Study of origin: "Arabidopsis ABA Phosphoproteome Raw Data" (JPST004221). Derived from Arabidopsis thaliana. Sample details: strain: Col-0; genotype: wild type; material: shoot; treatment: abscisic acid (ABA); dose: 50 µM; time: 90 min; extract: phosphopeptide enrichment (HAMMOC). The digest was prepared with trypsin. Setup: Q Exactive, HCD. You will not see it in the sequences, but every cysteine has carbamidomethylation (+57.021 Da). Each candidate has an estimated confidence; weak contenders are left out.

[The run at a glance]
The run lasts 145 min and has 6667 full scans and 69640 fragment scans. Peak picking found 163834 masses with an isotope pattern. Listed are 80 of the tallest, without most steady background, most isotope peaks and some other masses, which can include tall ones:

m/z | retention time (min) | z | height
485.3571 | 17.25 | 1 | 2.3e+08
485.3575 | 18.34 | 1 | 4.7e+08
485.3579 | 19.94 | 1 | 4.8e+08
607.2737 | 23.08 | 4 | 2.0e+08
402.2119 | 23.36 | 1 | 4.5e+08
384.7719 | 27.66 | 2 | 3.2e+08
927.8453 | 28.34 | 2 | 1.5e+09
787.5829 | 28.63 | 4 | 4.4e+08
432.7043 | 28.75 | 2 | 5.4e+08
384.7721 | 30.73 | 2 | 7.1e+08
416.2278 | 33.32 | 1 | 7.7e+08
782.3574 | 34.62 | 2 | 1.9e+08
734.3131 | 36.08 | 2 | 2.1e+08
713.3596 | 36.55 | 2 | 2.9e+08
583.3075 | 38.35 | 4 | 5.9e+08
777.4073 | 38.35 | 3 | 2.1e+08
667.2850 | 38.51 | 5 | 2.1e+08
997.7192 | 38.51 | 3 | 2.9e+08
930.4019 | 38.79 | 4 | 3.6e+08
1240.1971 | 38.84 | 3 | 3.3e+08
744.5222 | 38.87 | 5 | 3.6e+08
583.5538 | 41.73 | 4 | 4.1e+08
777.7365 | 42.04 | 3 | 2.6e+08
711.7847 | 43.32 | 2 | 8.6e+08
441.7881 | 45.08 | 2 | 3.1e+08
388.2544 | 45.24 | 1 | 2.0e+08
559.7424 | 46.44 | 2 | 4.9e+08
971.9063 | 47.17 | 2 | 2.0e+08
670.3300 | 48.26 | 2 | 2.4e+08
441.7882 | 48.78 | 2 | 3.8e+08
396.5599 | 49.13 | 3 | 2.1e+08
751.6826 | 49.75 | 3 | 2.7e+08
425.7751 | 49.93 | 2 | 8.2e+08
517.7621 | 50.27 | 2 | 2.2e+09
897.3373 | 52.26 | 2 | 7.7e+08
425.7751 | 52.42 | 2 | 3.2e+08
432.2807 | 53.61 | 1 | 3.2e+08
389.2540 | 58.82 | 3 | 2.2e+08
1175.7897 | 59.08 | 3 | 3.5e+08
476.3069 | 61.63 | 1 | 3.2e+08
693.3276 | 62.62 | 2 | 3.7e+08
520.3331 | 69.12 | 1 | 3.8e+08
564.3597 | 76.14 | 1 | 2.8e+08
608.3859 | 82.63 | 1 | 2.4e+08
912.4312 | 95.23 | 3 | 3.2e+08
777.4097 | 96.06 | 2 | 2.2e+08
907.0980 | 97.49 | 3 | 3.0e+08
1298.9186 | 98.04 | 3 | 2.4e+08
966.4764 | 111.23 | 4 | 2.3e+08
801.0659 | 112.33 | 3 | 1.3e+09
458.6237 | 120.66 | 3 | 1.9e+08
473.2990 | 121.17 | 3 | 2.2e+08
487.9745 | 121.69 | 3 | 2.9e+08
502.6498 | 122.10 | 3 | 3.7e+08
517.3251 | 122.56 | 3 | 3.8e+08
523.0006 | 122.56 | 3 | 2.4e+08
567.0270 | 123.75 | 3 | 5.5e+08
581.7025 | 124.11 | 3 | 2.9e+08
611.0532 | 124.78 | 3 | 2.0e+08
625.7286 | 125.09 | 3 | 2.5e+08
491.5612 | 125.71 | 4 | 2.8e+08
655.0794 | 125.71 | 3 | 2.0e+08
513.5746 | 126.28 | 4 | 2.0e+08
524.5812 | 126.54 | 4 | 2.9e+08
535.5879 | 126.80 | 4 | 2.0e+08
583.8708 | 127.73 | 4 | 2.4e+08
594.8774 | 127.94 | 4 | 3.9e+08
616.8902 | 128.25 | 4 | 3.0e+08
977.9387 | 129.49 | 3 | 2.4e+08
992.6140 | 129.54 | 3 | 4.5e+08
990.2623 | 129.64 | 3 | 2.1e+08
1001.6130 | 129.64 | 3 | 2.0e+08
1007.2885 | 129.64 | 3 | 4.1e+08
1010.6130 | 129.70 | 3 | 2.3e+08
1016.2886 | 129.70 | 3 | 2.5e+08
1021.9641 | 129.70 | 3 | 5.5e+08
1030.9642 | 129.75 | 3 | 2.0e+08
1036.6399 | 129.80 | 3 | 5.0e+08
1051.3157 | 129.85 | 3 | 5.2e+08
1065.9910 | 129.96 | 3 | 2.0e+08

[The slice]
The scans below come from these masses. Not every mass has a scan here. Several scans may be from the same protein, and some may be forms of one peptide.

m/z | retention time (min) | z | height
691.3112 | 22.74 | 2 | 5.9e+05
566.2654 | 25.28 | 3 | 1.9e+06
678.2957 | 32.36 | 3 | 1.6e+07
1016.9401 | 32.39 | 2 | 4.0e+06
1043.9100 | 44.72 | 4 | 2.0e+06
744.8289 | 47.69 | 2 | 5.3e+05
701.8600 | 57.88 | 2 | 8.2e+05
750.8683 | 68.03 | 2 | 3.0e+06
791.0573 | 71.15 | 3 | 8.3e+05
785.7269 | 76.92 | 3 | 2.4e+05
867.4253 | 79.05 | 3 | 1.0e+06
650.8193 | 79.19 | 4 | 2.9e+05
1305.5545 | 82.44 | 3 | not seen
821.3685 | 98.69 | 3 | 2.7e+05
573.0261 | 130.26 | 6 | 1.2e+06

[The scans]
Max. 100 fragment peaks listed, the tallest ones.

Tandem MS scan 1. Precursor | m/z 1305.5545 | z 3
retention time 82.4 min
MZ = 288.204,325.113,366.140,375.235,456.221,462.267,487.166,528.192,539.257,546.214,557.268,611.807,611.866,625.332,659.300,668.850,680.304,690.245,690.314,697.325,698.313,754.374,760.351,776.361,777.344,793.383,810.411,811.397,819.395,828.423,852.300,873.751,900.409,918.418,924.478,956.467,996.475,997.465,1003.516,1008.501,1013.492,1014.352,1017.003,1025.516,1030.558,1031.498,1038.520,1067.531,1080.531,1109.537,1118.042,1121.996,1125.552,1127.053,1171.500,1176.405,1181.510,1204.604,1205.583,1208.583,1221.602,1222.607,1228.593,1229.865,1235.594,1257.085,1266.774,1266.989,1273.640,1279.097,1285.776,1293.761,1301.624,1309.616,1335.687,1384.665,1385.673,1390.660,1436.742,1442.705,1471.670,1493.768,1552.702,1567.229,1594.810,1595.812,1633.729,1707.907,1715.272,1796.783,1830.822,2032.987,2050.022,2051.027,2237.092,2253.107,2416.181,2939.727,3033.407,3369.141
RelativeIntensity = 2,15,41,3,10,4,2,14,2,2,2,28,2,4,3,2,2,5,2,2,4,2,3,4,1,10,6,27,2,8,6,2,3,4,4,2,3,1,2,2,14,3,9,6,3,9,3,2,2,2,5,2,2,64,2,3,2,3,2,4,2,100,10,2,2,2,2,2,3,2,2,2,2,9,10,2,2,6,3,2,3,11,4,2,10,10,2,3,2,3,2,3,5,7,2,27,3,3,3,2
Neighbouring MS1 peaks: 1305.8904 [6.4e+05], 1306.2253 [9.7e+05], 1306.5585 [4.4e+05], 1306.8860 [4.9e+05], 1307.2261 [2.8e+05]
Proposed sequence: unidentified

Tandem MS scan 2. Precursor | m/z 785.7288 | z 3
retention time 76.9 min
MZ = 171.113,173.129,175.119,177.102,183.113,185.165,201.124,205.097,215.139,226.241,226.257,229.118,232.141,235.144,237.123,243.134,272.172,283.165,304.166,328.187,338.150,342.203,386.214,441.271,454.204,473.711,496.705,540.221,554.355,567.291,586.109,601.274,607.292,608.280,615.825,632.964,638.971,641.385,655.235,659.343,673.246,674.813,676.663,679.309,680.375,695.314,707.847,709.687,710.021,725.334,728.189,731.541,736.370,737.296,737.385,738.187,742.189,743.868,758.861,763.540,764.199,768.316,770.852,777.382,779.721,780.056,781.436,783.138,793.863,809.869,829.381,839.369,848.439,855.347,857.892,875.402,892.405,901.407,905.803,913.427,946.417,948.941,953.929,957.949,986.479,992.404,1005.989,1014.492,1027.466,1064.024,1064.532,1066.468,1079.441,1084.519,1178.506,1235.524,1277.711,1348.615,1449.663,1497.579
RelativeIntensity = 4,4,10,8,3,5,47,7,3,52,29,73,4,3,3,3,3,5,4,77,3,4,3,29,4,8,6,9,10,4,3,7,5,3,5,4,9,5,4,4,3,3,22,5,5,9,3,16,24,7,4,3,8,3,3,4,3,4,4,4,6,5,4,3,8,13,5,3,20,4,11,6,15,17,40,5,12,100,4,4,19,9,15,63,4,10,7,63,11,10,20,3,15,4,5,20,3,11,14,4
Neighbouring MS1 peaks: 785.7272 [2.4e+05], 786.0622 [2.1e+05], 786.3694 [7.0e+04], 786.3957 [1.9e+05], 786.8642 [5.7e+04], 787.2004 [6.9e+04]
Proposed sequence: DLVLLSGAHTIGVSHCSSMNTR, probability 0.90
Protein: Peroxidase 30 (PER30, Q9LSY7)
Interpreted peaks: y_1 = 175.119; y_5 = 608.280; y_6 = 695.314; y_7 = 855.347; y_8 = 992.404; y_8++ = 496.705; y_9 = 1079.441; y_9++ = 540.221; y_10 = 1178.506; y_11 = 1235.524; y_12 = 1348.615; y_12++ = 674.813; y_13 = 1449.663; y_13++ = 725.334; y_14++ = 793.863; y_15++ = 829.381; y_16++ = 857.892; y_17++ = 901.407; y_18++ = 957.949; y_19++ = 1014.492; y_19+++ = 676.663; y_20++ = 1064.024; y_20+++ = 709.687; b_2 = 229.118; b_3 = 328.187; b_4 = 441.271; b_5 = 554.355; b_6 = 641.385; y_17-H2O++ = 892.405; y_18-H2O++ = 948.941; a_2 = 201.124; p-H2O+++ = 779.721; p-NH3+++ = 780.056; IG internal = 171.113; TI internal = 215.139; y_20+++ iso1 = 710.021; y_20++ iso1 = 1064.532

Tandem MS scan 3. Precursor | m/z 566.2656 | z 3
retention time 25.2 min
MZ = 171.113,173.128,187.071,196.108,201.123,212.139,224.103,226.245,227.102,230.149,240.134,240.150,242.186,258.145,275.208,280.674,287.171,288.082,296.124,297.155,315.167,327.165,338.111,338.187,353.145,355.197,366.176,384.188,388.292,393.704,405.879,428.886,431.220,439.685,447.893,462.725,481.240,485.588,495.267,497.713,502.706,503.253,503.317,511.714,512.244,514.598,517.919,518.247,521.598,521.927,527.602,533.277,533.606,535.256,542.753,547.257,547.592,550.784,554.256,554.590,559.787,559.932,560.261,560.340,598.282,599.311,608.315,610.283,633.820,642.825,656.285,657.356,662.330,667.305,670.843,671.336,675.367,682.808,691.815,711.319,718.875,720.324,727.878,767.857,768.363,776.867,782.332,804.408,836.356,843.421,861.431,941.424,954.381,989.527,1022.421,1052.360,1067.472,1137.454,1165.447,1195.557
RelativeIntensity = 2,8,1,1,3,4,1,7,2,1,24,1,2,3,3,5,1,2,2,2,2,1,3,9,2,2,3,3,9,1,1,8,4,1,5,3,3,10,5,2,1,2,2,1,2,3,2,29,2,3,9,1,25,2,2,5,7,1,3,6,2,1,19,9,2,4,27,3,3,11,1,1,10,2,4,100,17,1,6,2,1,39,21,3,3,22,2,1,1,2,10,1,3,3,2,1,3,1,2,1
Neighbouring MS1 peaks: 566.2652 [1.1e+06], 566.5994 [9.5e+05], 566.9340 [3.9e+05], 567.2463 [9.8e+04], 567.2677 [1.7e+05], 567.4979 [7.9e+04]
Proposed sequence: unidentified

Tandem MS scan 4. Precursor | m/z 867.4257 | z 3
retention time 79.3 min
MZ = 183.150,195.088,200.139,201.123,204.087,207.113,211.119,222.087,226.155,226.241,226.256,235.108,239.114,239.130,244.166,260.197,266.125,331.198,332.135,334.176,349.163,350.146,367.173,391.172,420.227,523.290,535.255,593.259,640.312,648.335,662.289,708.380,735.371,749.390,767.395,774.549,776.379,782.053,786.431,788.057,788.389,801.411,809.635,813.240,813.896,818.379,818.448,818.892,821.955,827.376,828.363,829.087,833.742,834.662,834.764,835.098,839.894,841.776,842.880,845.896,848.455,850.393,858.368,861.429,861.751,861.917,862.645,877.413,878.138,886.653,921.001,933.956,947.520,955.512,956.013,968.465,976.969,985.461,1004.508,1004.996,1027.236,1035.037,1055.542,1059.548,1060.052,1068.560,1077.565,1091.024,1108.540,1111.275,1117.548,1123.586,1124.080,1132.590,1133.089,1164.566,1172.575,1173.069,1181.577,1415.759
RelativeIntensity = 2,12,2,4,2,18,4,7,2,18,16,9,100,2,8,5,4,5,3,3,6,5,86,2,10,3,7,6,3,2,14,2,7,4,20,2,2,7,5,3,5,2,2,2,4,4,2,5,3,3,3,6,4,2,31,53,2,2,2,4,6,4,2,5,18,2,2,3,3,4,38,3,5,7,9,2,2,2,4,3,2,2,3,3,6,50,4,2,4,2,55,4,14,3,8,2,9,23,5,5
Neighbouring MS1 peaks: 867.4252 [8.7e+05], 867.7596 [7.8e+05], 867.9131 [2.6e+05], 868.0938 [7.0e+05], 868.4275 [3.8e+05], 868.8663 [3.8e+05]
Proposed sequence: THQPES[Phospho]PTARPGNTVVLSIDCLK, probability 0.99
Protein: Uncharacterized protein AT4g12070 (F16J13.140, Q9SZ72)
Interpreted peaks: y_2 = 260.197; y_3 = 420.227; y_4 = 535.255; y_5 = 648.335; y_6 = 735.371; y_7 = 848.455; y_8 = 947.520; y_13 = 1415.759; y_13++ = 708.380; y_14++ = 786.431; y_15++ = 821.955; y_17++ = 921.001; y_18++ = 1004.508; y_20++ = 1117.548; y_21++ = 1181.577; y_21+++ = 788.057; y_22+++ = 833.742; b_2 = 239.114; b_3 = 367.173; b_15++ = 827.376; b_18++ = 976.969; b_20++ = 1091.024; y_18-H3PO4++ = 955.512; y_20-H3PO4++ = 1068.560; y_20-H2O++ = 1108.540; y_21-H3PO4++ = 1132.590; y_21-H2O++ = 1172.575; y_21-NH3++ = 1173.069; b_3-H2O = 349.163; b_3-NH3 = 350.146; b_6-H3PO4 = 662.289; a_2 = 211.119; p-H3PO4+++ = 834.764; p-NH3+++ = 861.751; TV internal = 201.123; HQ internal = 266.125; y_21+++ iso1 = 788.389; p-H3PO4+++ iso1 = 835.098; y_18-H3PO4++ iso1 = 956.013; y_21-H3PO4++ iso1 = 1133.089

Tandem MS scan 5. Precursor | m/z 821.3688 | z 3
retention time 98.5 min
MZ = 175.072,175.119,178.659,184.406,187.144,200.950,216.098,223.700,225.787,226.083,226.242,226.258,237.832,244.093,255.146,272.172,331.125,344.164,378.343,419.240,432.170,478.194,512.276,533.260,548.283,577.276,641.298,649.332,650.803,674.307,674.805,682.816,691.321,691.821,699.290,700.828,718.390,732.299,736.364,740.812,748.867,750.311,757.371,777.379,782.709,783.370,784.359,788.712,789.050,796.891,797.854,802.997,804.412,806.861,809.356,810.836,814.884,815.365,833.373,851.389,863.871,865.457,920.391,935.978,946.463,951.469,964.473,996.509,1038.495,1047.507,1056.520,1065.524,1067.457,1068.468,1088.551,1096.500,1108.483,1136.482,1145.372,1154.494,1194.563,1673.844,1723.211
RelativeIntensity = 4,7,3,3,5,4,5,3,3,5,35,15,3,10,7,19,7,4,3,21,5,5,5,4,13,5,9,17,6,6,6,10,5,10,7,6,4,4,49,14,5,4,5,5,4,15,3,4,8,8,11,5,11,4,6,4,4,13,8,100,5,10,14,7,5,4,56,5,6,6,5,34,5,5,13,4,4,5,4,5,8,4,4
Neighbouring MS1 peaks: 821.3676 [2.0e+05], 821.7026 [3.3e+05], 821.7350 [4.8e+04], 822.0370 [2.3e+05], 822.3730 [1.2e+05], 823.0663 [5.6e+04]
Proposed sequence: SSS[Phospho]GGTHLLFSNETLDSTEFPR, probability 0.55; alternatively SSSGGT[Phospho]HLLFSNETLDSTEFPR, probability 0.25; alternatively SS[Phospho]SGGTHLLFSNETLDSTEFPR, probability 0.10; alternatively S[Phospho]SSGGTHLLFSNETLDSTEFPR, probability 0.05
These differ only in where the modification sits.
Protein: Uncharacterized protein AT4g12070 (F16J13.140, Q9SZ72)
Interpreted peaks, assuming the first: y_1 = 175.119; y_2 = 272.172; y_3 = 419.240; y_4 = 548.283; y_5 = 649.332; y_6 = 736.364; y_7 = 851.389; y_8 = 964.473; y_9 = 1065.524; y_9++ = 533.260; y_10 = 1194.563; b_2 = 175.072; b_9 = 920.391; b_10 = 1067.457; b_11 = 1154.494; b_13++ = 699.290; b_16++ = 863.871; y_2-NH3 = 255.146; y_7-H2O = 833.373; y_8-H2O = 946.463; y_9-H2O = 1047.507; b_3-H3PO4 = 244.093; b_11-H3PO4 = 1056.520; b_11-H2O = 1136.482; b_14-H3PO4++ = 700.828; b_14-H2O++ = 740.812; b_15-H3PO4++ = 757.371; b_16-H3PO4++ = 814.884; p-H3PO4+++ = 788.712; p-H2O+++ = 815.365; GGT internal = 216.098; SNE internal = 331.125; SNET internal = 432.170; FSNE internal = 478.194; p-H3PO4+++ iso1 = 789.050; b_10 iso1 = 1068.468

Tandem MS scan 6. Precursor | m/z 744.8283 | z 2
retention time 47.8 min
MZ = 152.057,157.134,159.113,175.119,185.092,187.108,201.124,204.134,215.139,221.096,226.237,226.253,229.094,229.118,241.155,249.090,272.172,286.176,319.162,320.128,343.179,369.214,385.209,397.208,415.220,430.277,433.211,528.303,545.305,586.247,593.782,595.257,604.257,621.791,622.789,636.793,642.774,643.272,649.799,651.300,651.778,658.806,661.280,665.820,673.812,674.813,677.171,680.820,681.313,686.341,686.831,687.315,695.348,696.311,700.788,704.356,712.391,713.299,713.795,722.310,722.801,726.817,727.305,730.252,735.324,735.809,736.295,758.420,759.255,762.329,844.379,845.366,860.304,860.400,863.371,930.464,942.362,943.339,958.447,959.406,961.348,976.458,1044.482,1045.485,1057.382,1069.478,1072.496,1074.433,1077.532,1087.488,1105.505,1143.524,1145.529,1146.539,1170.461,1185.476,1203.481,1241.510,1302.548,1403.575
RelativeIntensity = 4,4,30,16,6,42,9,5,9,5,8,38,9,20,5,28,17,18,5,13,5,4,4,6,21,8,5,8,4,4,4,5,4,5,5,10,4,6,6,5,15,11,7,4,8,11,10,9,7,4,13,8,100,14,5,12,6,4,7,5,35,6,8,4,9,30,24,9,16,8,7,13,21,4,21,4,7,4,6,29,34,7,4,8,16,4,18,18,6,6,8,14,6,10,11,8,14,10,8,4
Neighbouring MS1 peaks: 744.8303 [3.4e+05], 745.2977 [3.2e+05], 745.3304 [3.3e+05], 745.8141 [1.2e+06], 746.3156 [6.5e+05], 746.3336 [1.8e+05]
Proposed sequence: SVVELTTGS[Phospho]SEDGK, probability 0.50; alternatively SVVELTTGSS[Phospho]EDGK, probability 0.50
These differ only in where the modification sits.
Protein: Oligouridylate-binding protein 1C (UBP1C, Q9LJH8)
Interpreted peaks, assuming the first: y_2 = 204.134; y_3 = 319.162; y_7 = 759.255; y_8 = 860.304; y_9 = 961.348; y_10 = 1074.433; y_11 = 1203.481; y_12 = 1302.548; y_12++ = 651.778; b_2 = 187.108; b_3 = 286.176; b_4 = 415.220; b_5 = 528.303; y_6-H3PO4 = 604.257; y_7-H3PO4 = 661.280; y_8-H3PO4 = 762.329; y_9-H3PO4 = 863.371; y_9-H2O = 943.339; y_10-H3PO4 = 976.458; y_11-H3PO4 = 1105.505; y_11-H2O = 1185.476; y_12-H2O++ = 642.774; b_4-H2O = 397.208; b_7-H2O = 712.391; a_2 = 159.113; y_12-H2O++ iso1 = 643.272

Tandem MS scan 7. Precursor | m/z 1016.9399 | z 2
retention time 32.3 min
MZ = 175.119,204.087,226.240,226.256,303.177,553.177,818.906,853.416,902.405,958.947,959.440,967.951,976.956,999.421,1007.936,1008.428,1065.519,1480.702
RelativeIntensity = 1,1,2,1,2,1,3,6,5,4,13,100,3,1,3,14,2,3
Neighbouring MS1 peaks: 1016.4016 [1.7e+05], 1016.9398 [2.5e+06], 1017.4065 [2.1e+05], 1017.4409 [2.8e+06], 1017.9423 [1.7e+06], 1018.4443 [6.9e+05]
Proposed sequence: NDS[Phospho]RPSQSSTFVQSEQR, probability 0.90
Protein: Regulator of nonsense transcripts UPF3 (UPF3, Q9FVW4)
Interpreted peaks: y_1 = 175.119; y_2 = 303.177; y_13 = 1480.702; y_14++ = 818.906; y_15++ = 902.405; b_4 = 553.177; y_15-H3PO4++ = 853.416; p-H3PO4++ = 967.951; p-H2O++ = 1007.936; p-NH3++ = 1008.428

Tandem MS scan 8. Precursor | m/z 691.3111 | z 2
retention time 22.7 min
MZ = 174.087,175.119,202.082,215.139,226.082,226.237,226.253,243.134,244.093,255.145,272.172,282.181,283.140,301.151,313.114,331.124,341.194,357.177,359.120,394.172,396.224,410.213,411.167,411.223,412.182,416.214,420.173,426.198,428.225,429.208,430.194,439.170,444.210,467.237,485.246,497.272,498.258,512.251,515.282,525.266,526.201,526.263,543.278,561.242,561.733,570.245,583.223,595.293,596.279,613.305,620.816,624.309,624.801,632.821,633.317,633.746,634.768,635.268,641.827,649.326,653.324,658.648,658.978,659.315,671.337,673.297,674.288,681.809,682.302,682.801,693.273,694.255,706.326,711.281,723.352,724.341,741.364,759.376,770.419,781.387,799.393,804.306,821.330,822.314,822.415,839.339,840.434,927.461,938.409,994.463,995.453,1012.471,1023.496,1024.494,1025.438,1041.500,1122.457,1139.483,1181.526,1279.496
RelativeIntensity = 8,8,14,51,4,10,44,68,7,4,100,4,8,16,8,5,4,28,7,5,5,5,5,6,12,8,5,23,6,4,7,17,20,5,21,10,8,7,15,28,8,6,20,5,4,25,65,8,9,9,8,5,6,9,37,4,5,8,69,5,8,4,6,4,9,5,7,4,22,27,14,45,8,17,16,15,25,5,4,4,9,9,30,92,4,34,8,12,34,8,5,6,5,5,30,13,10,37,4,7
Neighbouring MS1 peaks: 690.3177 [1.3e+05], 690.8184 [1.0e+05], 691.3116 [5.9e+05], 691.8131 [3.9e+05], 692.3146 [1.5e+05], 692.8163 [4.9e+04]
Proposed sequence: LENSVQQGSS[Phospho]PR, probability 0.99
Protein: DUF7798 domain-containing protein (At2g15860, A0A178VMJ6)
Interpreted peaks: y_1 = 175.119; y_2 = 272.172; y_3 = 439.170; y_4 = 526.201; y_5 = 583.223; y_6 = 711.281; y_7 = 839.339; y_7++ = 420.173; y_8 = 938.409; y_9 = 1025.438; y_10 = 1139.483; y_10++ = 570.245; y_11++ = 634.768; b_2 = 243.134; b_3 = 357.177; b_4 = 444.210; b_5 = 543.278; b_6 = 671.337; b_7 = 799.393; y_2-NH3 = 255.145; y_3-H3PO4 = 341.194; y_4-H3PO4 = 428.225; y_5-H3PO4 = 485.246; y_6-H3PO4 = 613.305; y_6-H2O = 693.273; y_6-NH3 = 694.255; y_7-H3PO4 = 741.364; y_7-H2O = 821.330; y_7-NH3 = 822.314; y_7-H2O++ = 411.167; y_8-H3PO4 = 840.434; y_9-H3PO4 = 927.461; y_10-H3PO4 = 1041.500; y_10-NH3 = 1122.457; y_10-H2O++ = 561.242; y_10-NH3++ = 561.733; b_4-H2O = 426.198; b_5-H2O = 525.266; b_6-H2O = 653.324; b_7-H2O = 781.387; b_10-H3PO4 = 1012.471; a_2 = 215.139; a_4 = 416.214; a_5 = 515.282; p-H2O++ = 682.302; p-NH3++ = 682.801; NS-CO internal = 174.087; NS internal = 202.082; EN-H2O internal = 226.082; EN internal = 244.093; NSV-H2O internal = 283.140; NSV internal = 301.151; ENS-H2O internal = 313.114; ENS internal = 331.124; NSVQ internal = 429.208; ENSV internal = 430.194

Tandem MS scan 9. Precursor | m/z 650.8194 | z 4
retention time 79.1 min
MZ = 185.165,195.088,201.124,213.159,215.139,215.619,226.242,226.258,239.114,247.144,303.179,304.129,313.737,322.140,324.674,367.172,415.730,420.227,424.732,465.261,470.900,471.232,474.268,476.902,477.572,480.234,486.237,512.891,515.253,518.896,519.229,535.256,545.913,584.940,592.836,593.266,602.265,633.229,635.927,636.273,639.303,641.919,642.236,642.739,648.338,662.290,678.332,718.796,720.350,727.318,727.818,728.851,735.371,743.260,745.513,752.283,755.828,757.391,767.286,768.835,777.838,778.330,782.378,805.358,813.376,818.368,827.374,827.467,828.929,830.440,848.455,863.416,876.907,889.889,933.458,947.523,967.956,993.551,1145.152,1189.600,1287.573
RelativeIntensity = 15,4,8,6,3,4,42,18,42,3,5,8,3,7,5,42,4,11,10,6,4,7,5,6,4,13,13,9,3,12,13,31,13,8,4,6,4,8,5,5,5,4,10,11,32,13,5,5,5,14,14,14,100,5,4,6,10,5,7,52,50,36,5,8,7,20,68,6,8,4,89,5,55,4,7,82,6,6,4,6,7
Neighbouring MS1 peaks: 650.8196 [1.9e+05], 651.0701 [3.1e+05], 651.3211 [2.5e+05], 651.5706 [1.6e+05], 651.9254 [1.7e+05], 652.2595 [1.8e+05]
The same neutral mass as scan 4, in a different charge state and at about the same time. Shared peaks include scan 4's b_3, b_15++, y_3, y_4, y_5, y_6, y_7 and y_8.
Proposed sequence: THQPES[Phospho]PTARPGNTVVLSIDCLK, probability 0.95
Protein: Uncharacterized protein AT4g12070 (F16J13.140, Q9SZ72)
Interpreted peaks: y_3 = 420.227; y_4 = 535.256; y_5 = 648.338; y_5++ = 324.674; y_6 = 735.371; y_7 = 848.455; y_7++ = 424.732; y_8 = 947.523; y_8++ = 474.268; b_2 = 239.114; b_3 = 367.172; b_5 = 593.266; b_13++ = 727.318; b_14++ = 777.838; b_14+++ = 518.896; b_15++ = 827.374; b_16++ = 876.907; b_16+++ = 584.940; b_17++ = 933.458; y_7-H2O = 830.440; y_7-H2O++ = 415.730; y_8-H2O++ = 465.261; b_6-H3PO4 = 662.290; b_13-H3PO4++ = 678.332; b_13-NH3++ = 718.796; b_14-H3PO4++ = 728.851; b_14-H2O++ = 768.835; b_15-H2O++ = 818.368; b_18-H2O++ = 967.956; VL-CO internal = 185.165; TV internal = 201.124; VL internal = 213.159; b_14+++ iso1 = 519.229; b_13++ iso1 = 727.818

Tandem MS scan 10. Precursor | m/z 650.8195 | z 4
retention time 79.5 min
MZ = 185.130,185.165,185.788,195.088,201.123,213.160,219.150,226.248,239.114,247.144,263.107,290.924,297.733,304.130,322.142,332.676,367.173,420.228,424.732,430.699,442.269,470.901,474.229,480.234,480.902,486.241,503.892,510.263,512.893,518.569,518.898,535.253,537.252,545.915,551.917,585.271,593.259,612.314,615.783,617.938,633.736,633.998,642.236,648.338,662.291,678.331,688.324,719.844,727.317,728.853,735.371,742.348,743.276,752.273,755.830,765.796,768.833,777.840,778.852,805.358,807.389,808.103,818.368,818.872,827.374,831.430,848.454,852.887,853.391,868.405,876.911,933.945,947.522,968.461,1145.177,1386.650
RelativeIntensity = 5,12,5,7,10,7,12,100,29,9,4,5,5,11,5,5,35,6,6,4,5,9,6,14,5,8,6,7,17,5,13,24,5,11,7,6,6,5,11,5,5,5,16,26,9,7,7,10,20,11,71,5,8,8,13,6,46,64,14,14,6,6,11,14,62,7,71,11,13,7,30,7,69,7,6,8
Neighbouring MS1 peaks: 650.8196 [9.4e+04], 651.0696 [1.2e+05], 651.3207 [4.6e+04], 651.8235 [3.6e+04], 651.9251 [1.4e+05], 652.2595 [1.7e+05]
The same precursor as scan 9 and at about the same time. Shared peaks include that scan's b_16++, y_3, y_4, y_5, y_6, y_7, y_7++ and y_8.
Proposed sequence: THQPES[Phospho]PTARPGNTVVLSIDCLK, probability 0.90; alternatively THQPESPT[Phospho]ARPGNTVVLSIDCLK, probability 0.05
These differ only in where the modification sits.
Protein: Uncharacterized protein AT4g12070 (F16J13.140, Q9SZ72)
Interpreted peaks, assuming the first: y_3 = 420.228; y_4 = 535.253; y_5 = 648.338; y_6 = 735.371; y_7 = 848.454; y_7++ = 424.732; y_8 = 947.522; b_2 = 239.114; b_3 = 367.173; b_13++ = 727.317; b_14++ = 777.840; b_14+++ = 518.898; b_15++ = 827.374; b_15+++ = 551.917; b_16++ = 876.911; y_7-NH3 = 831.430; b_6-H3PO4 = 662.291; b_8-H3PO4++ = 430.699; b_13-H3PO4++ = 678.331; b_14-H3PO4++ = 728.853; b_14-H2O++ = 768.833; b_15-H2O++ = 818.368; b_18-NH3++ = 968.461; VL-CO internal = 185.165; TV internal = 201.123; VL internal = 213.160; b_15-H2O++ iso1 = 818.872

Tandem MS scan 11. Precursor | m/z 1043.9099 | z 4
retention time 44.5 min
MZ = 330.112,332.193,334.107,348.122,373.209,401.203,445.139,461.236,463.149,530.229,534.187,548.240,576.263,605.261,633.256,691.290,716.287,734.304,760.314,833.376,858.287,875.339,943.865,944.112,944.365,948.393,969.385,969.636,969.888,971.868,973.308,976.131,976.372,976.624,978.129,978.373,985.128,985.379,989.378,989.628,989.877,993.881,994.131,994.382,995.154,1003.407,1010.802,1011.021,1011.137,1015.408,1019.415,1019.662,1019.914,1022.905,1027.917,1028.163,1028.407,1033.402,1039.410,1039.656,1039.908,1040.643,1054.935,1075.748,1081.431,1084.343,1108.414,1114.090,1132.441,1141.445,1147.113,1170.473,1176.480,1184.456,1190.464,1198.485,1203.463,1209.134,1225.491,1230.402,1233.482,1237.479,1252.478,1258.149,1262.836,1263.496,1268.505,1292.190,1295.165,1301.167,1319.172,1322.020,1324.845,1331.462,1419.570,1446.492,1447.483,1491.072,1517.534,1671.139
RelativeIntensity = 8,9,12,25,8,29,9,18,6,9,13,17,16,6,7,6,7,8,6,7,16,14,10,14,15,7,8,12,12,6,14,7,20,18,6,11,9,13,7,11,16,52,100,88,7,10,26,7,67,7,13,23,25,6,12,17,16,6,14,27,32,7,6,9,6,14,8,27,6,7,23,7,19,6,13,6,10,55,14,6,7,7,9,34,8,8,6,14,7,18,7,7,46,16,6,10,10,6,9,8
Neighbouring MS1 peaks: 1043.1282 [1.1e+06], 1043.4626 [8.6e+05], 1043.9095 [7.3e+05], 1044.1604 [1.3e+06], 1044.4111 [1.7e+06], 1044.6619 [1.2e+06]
Proposed sequence: SIAEM[Oxidation]GEVDEDSESSAKEEEKTEEADTEQDS[Phospho]DDENAK, probability 0.99
Protein: DUF7798 domain-containing protein (At2g15860, A0A178VMJ6)
Interpreted peaks: y_3 = 332.193; y_4 = 461.236; y_5 = 576.263; y_6 = 691.290; y_7 = 858.287; y_8 = 973.308; y_11 = 1331.462; y_12 = 1446.492; y_13 = 1517.534; y_26++ = 1491.072; y_26+++ = 994.382; y_28+++ = 1075.748; y_29+++ = 1114.090; y_30+++ = 1147.113; y_32+++ = 1209.134; y_33+++ = 1258.149; y_34+++ = 1301.167; y_35+++ = 1324.845; b_4 = 401.203; b_5 = 548.240; b_6 = 605.261; b_7 = 734.304; b_8 = 833.376; b_9 = 948.393; b_35+++ = 1319.172; y_7-H3PO4 = 760.314; y_8-H3PO4 = 875.339; y_9-H3PO4 = 1003.407; y_9-NH3 = 1084.343; y_10-H3PO4 = 1132.441; y_11-H3PO4 = 1233.482; y_17-H2O++ = 993.881; b_5-H2O = 530.229; b_7-H2O = 716.287; a_4 = 373.209; p-H3PO4++++ = 1019.415; p-CH4SO++++ = 1027.917; p-H2O++++ = 1039.410; p-NH3++++ = 1039.656; AEM[Oxidation]-H2O internal = 330.112; EM[Oxidation]G internal = 334.107; AEM[Oxidation] internal = 348.122; EM[Oxidation]GE internal = 463.149; p-H3PO4++++ iso1 = 1019.662; p-H3PO4++++ iso2 = 1019.914; p-CH4SO++++ iso1 = 1028.163; p-CH4SO++++ iso2 = 1028.407; p-NH3++++ iso1 = 1039.908

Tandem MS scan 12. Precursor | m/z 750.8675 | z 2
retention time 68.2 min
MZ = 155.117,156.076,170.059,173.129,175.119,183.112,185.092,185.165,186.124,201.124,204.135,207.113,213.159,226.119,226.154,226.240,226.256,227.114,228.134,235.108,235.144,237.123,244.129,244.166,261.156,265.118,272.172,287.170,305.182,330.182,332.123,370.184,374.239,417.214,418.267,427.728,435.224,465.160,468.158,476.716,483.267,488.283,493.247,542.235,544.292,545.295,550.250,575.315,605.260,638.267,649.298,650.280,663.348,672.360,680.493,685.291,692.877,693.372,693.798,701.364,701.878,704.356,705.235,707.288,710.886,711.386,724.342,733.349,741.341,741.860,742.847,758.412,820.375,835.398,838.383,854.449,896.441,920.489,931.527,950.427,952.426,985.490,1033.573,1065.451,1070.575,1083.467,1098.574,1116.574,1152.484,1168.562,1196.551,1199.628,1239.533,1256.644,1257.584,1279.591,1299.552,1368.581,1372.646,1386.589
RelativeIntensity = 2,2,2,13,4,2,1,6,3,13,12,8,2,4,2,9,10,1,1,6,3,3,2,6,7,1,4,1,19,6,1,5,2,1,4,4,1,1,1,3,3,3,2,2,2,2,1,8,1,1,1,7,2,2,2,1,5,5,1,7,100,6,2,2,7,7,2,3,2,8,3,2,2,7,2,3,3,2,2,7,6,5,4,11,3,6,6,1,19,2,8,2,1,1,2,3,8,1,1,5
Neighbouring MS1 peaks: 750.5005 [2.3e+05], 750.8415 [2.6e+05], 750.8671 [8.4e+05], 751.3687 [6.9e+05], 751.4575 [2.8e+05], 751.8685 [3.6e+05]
Proposed sequence: SRGS[Phospho]LGSLNMITGK, probability 0.95; alternatively S[Phospho]RGSLGSLNMITGK, probability 0.05
These differ only in where the modification sits.
Protein: bZIP transcription factor 16 (BZIP16, Q501B2)
Interpreted peaks, assuming the first: y_2 = 204.135; y_3 = 305.182; y_4 = 418.267; y_6 = 663.348; y_9 = 920.489; y_10 = 1033.573; y_12 = 1257.584; b_4 = 468.158; b_6 = 638.267; b_8 = 838.383; b_9 = 952.426; b_9++ = 476.716; b_10 = 1083.467; b_10++ = 542.235; b_11 = 1196.551; b_12++ = 649.298; y_2-H2O = 186.124; y_3-H2O = 287.170; b_2-NH3 = 227.114; b_4-H3PO4 = 370.184; b_5-H3PO4 = 483.267; b_7-H2O = 707.288; b_8-H2O = 820.375; b_9-H3PO4 = 854.449; b_9-H3PO4++ = 427.728; b_10-H3PO4 = 985.490; b_10-H2O = 1065.451; b_10-H3PO4++ = 493.247; b_11-H3PO4 = 1098.574; b_12-H3PO4 = 1199.628; b_12-H2O = 1279.591; b_13-H3PO4 = 1256.644; a_11 = 1168.562; p-H3PO4++ = 701.878; p-H2O++ = 741.860; LN internal = 228.134
Probable second peptide in the scan: LSFSDDMESNLNK, 2+, precursor 750.34. Ions: b_2 = 201.124; y_2 = 261.156; y_3 = 374.239; b_4 = 435.224; y_4 = 488.283; b_5 = 550.250; y_5 = 575.315; y_6 = 704.356; y_7 = 835.398; y_8 = 950.427; y_10 = 1152.484; y_11 = 1299.552; y_12 = 1386.589

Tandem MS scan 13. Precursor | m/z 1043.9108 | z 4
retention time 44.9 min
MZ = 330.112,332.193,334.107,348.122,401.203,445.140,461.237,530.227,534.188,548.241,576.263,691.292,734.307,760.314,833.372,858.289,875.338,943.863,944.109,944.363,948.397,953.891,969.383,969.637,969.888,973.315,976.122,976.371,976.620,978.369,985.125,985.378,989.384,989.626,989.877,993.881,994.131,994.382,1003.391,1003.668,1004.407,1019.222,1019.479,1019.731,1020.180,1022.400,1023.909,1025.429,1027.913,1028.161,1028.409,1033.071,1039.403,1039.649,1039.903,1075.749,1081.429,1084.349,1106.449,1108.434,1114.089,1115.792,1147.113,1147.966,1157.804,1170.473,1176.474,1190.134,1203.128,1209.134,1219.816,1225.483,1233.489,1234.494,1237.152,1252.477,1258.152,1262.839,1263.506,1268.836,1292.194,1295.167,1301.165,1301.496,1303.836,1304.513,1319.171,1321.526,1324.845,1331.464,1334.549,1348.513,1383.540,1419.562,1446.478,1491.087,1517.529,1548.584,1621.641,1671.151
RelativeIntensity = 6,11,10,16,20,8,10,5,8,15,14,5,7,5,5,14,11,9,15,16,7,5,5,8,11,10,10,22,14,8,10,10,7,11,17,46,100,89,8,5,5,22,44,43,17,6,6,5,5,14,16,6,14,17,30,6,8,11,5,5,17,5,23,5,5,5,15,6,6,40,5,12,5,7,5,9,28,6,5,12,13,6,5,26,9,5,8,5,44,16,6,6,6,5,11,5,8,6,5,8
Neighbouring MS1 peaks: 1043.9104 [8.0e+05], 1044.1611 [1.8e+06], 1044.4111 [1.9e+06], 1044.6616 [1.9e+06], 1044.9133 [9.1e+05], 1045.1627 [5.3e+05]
The same precursor as scan 11 and at about the same time. Shared peaks include scan 11's y_26+++, y_28+++, y_29+++, y_30+++, y_32+++, y_33+++, y_34+++ and y_35+++.
Proposed sequence: SIAEM[Oxidation]GEVDEDSESSAKEEEKTEEADTEQDS[Phospho]DDENAK, probability 0.99
Protein: DUF7798 domain-containing protein (At2g15860, A0A178VMJ6)
Interpreted peaks: y_3 = 332.193; y_4 = 461.237; y_5 = 576.263; y_6 = 691.292; y_7 = 858.289; y_8 = 973.315; y_11 = 1331.464; y_12 = 1446.478; y_13 = 1517.529; y_26++ = 1491.087; y_26+++ = 994.382; y_27++ = 1548.584; y_28+++ = 1075.749; y_29+++ = 1114.089; y_30+++ = 1147.113; y_31+++ = 1190.134; y_32+++ = 1209.134; y_33+++ = 1258.152; y_34+++ = 1301.165; y_34++++ = 976.122; y_35+++ = 1324.845; b_4 = 401.203; b_5 = 548.241; b_7 = 734.307; b_8 = 833.372; b_9 = 948.397; b_35+++ = 1319.171; y_7-H3PO4 = 760.314; y_8-H3PO4 = 875.338; y_9-H3PO4 = 1003.391; y_9-NH3 = 1084.349; y_11-H3PO4 = 1233.489; y_12-H3PO4 = 1348.513; y_13-H3PO4 = 1419.562; y_17-H3PO4++ = 953.891; y_17-H2O++ = 993.881; y_29-H3PO4++ = 1621.641; b_5-H2O = 530.227; p-CH4SO++++ = 1027.913; p-H2O++++ = 1039.403; p-NH3++++ = 1039.649; AEM[Oxidation]-H2O internal = 330.112; EM[Oxidation]G internal = 334.107; AEM[Oxidation] internal = 348.122; y_34++++ iso1 = 976.371; y_34++++ iso2 = 976.620; p-CH4SO++++ iso1 = 1028.161; p-CH4SO++++ iso2 = 1028.409; p-NH3++++ iso1 = 1039.903; y_11-H3PO4 iso1 = 1234.494

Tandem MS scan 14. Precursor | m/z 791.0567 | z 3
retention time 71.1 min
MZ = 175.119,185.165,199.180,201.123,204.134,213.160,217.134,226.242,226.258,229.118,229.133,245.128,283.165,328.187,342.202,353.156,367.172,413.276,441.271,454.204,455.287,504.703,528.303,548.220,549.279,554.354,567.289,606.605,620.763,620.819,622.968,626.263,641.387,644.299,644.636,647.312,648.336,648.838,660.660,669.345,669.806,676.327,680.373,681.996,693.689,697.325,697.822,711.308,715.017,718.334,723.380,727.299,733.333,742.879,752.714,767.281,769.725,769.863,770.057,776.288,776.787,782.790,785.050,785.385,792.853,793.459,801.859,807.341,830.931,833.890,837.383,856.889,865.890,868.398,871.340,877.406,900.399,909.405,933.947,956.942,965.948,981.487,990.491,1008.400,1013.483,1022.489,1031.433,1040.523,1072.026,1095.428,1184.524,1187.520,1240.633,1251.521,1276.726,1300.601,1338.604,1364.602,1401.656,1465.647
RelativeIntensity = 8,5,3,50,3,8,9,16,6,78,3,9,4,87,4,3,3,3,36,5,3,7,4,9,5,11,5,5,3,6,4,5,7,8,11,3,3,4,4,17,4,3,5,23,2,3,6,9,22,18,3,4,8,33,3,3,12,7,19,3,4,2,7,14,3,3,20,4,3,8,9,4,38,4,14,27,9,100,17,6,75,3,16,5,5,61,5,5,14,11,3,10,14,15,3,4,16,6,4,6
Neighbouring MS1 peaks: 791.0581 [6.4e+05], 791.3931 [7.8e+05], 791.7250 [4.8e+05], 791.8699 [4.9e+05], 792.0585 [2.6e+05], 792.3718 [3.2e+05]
Against scan 2, the neutral mass is about 15.98 Da heavier. The peaks in common include scan 2's b_2, b_3, b_4, b_5, b_6 and y_1. Shifted by that mass, divided by the ion's charge: scan 2's y_6 to 711.308, y_7 to 871.340, y_8 to 1008.400, y_8++ to 504.703, y_9 to 1095.428.
Proposed sequence: DLVLLSGAHTIGVSHCSSM[Oxidation]NTR, probability 0.99
Protein: Peroxidase 30 (PER30, Q9LSY7)
Interpreted peaks: y_1 = 175.119; y_6 = 711.308; y_7 = 871.340; y_8 = 1008.400; y_8++ = 504.703; y_9 = 1095.428; y_9++ = 548.220; y_11 = 1251.521; y_11++ = 626.263; y_12 = 1364.602; y_13 = 1465.647; y_13++ = 733.333; y_14++ = 801.859; y_15++ = 837.383; y_16++ = 865.890; y_17++ = 909.405; y_18++ = 965.948; y_19++ = 1022.489; y_19+++ = 681.996; y_20++ = 1072.026; y_20+++ = 715.017; y_21+++ = 752.714; b_2 = 229.118; b_3 = 328.187; b_4 = 441.271; b_5 = 554.354; b_6 = 641.387; b_13 = 1276.726; b_16++ = 830.931; y_6-CH4SO = 647.312; y_7-CH4SO = 807.341; y_9-CH4SO = 1031.433; y_11-CH4SO = 1187.520; y_12-CH4SO = 1300.601; y_13-CH4SO = 1401.656; y_14-CH4SO++ = 769.863; y_14-H2O++ = 792.853; y_16-CH4SO++ = 833.890; y_16-H2O++ = 856.889; y_17-CH4SO++ = 877.406; y_17-H2O++ = 900.399; y_18-CH4SO++ = 933.947; y_18-H2O++ = 956.942; y_19-CH4SO++ = 990.491; y_19-H2O++ = 1013.483; a_2 = 201.123; a_4 = 413.276; p-CH4SO+++ = 769.725; p-H2O+++ = 785.050; p-NH3+++ = 785.385; LV-CO internal = 185.165; LV internal = 213.160; SGAH internal = 353.156; GAHT internal = 367.172; p-CH4SO+++ iso1 = 770.057

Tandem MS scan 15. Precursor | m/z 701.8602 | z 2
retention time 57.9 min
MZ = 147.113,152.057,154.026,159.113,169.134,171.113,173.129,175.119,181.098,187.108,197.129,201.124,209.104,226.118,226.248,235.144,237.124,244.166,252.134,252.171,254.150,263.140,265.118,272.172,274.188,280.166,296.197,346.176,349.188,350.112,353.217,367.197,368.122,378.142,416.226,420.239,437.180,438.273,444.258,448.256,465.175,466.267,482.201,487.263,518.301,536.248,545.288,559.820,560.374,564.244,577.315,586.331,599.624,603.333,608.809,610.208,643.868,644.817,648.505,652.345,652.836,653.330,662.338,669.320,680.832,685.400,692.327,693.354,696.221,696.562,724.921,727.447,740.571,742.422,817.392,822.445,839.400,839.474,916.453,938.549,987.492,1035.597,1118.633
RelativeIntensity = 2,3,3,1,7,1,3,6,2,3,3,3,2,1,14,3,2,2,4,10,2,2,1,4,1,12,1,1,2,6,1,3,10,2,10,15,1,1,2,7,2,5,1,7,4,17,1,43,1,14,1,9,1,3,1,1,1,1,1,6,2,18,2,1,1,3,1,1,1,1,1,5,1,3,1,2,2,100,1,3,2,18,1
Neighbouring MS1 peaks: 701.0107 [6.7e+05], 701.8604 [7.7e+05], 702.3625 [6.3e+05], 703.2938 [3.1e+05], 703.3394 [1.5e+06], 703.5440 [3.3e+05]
Proposed sequence: VST[Phospho]PVPGVVAPGSR, probability 0.99
Protein: bZIP transcription factor 16 (BZIP16, Q501B2)
Interpreted peaks: y_1 = 175.119; y_4 = 416.226; y_5 = 487.263; y_6 = 586.331; y_7 = 685.400; y_8 = 742.422; y_9 = 839.474; y_9++ = 420.239; y_10 = 938.549; y_11 = 1035.597; y_11++ = 518.301; y_12++ = 608.809; b_2 = 187.108; b_3 = 368.122; b_4 = 465.175; b_5 = 564.244; b_8 = 817.392; b_9 = 916.453; b_10 = 987.492; y_9-NH3 = 822.445; y_12-H3PO4 = 1118.633; y_12-H3PO4++ = 559.820; y_13-H3PO4++ = 603.333; b_3-H2O = 350.112; b_4-H3PO4 = 367.197; b_5-H3PO4 = 466.267; a_2 = 159.113; a_4 = 437.180; a_5 = 536.248; PV-CO internal = 169.134; VA internal = 171.113; PV internal = 197.129; APG internal = 226.118; VPG internal = 254.150; VPGV internal = 353.217; T[Phospho]PV internal = 378.142

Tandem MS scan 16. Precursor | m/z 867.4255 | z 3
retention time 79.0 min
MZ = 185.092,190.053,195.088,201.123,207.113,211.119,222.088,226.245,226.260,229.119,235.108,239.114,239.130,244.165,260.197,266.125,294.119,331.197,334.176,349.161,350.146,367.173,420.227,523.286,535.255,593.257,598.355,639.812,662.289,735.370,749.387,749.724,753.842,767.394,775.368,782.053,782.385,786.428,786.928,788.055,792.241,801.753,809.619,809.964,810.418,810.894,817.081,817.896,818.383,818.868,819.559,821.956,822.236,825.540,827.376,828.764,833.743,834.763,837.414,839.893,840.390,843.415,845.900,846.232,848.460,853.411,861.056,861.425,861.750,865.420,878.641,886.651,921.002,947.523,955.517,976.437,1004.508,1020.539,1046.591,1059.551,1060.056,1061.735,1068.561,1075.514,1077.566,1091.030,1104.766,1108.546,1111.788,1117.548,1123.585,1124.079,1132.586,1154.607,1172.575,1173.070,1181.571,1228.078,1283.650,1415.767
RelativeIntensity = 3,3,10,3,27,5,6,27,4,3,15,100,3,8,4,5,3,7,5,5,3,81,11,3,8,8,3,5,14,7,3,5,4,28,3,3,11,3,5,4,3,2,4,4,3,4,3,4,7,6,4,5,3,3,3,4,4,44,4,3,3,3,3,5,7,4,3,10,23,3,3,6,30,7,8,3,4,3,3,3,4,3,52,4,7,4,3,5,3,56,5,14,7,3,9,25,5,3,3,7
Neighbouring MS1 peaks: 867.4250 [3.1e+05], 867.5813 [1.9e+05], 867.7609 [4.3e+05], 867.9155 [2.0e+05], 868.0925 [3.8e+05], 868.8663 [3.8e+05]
Same precursor as scan 4 and at about the same time. Shared peaks include that scan's y_14++, y_15++, y_17++, y_18++, y_20++, y_21++, y_21+++ and y_22+++.
Proposed sequence: THQPES[Phospho]PTARPGNTVVLSIDCLK, probability 0.99
Protein: Uncharacterized protein AT4g12070 (F16J13.140, Q9SZ72)
Interpreted peaks: y_2 = 260.197; y_3 = 420.227; y_4 = 535.255; y_6 = 735.370; y_7 = 848.460; y_8 = 947.523; y_9 = 1046.591; y_13 = 1415.767; y_14++ = 786.428; y_15++ = 821.956; y_17++ = 921.002; y_18++ = 1004.508; y_20++ = 1117.548; y_21++ = 1181.571; y_21+++ = 788.055; y_22+++ = 833.743; b_2 = 239.114; b_3 = 367.173; b_15++ = 827.376; b_20++ = 1091.030; y_18-H3PO4++ = 955.517; y_20-H3PO4++ = 1068.561; y_20-H2O++ = 1108.546; y_21-H3PO4++ = 1132.586; y_21-H2O++ = 1172.575; y_21-NH3++ = 1173.070; b_3-H2O = 349.161; b_3-NH3 = 350.146; b_6-H3PO4 = 662.289; b_15-NH3++ = 818.868; a_2 = 211.119; p-H3PO4+++ = 834.763; p-H2O+++ = 861.425; p-NH3+++ = 861.750; TV internal = 201.123; ID internal = 229.119; HQ internal = 266.125; y_14++ iso1 = 786.928

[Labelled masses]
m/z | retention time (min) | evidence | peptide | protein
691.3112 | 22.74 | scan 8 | LENSVQQGSS[Phospho]PR | DUF7798 domain-containing protein (A0A178VMJ6)
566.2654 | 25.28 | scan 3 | unknown | -
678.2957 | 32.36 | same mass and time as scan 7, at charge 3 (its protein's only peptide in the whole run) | NDS[Phospho]RPSQSSTFVQSEQR | UPF3 (rests on one peptide)
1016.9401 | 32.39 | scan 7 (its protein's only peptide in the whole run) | NDS[Phospho]RPSQSSTFVQSEQR | UPF3 (rests on one peptide)
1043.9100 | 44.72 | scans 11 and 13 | SIAEM[Oxidation]GEVDEDSESSAKEEEKTEEADTEQDS[Phospho]DDENAK | DUF7798 domain-containing protein (A0A178VMJ6)
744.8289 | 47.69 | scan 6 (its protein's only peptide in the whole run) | SVVELTTGS[Phospho]SEDGK (site uncertain) | UBP1C (rests on one peptide)
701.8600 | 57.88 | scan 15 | VST[Phospho]PVPGVVAPGSR | BZIP16
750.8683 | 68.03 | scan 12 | SRGS[Phospho]LGSLNMITGK (site uncertain) | BZIP16
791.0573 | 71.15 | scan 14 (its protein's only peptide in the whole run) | DLVLLSGAHTIGVSHCSSM[Oxidation]NTR | PER30 (rests on one peptide)
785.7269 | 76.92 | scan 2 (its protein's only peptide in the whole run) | DLVLLSGAHTIGVSHCSSMNTR | PER30 (rests on one peptide)
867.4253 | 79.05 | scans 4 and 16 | THQPES[Phospho]PTARPGNTVVLSIDCLK | F16J13.140
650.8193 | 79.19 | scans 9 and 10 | THQPES[Phospho]PTARPGNTVVLSIDCLK | F16J13.140
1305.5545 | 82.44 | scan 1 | unknown | -
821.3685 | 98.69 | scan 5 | SSS[Phospho]GGTHLLFSNETLDSTEFPR (site uncertain) | F16J13.140
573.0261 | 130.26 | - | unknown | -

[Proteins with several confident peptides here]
- Scans 4, 5, 9, 10 and 16: 2 peptides of Uncharacterized protein AT4g12070 (F16J13.140, Q9SZ72). These scans cover residues 4-26 and 432-453 of its 501 residues.
- Scans 8, 11 and 13: 2 peptides of DUF7798 domain-containing protein (At2g15860, A0A178VMJ6). These scans cover residues 79-115 and 169-180 of its 512 residues.
- Scans 12 and 15: 2 peptides of bZIP transcription factor 16 (BZIP16, Q501B2). These scans cover residues 149-162 and 278-291 of its 409 residues.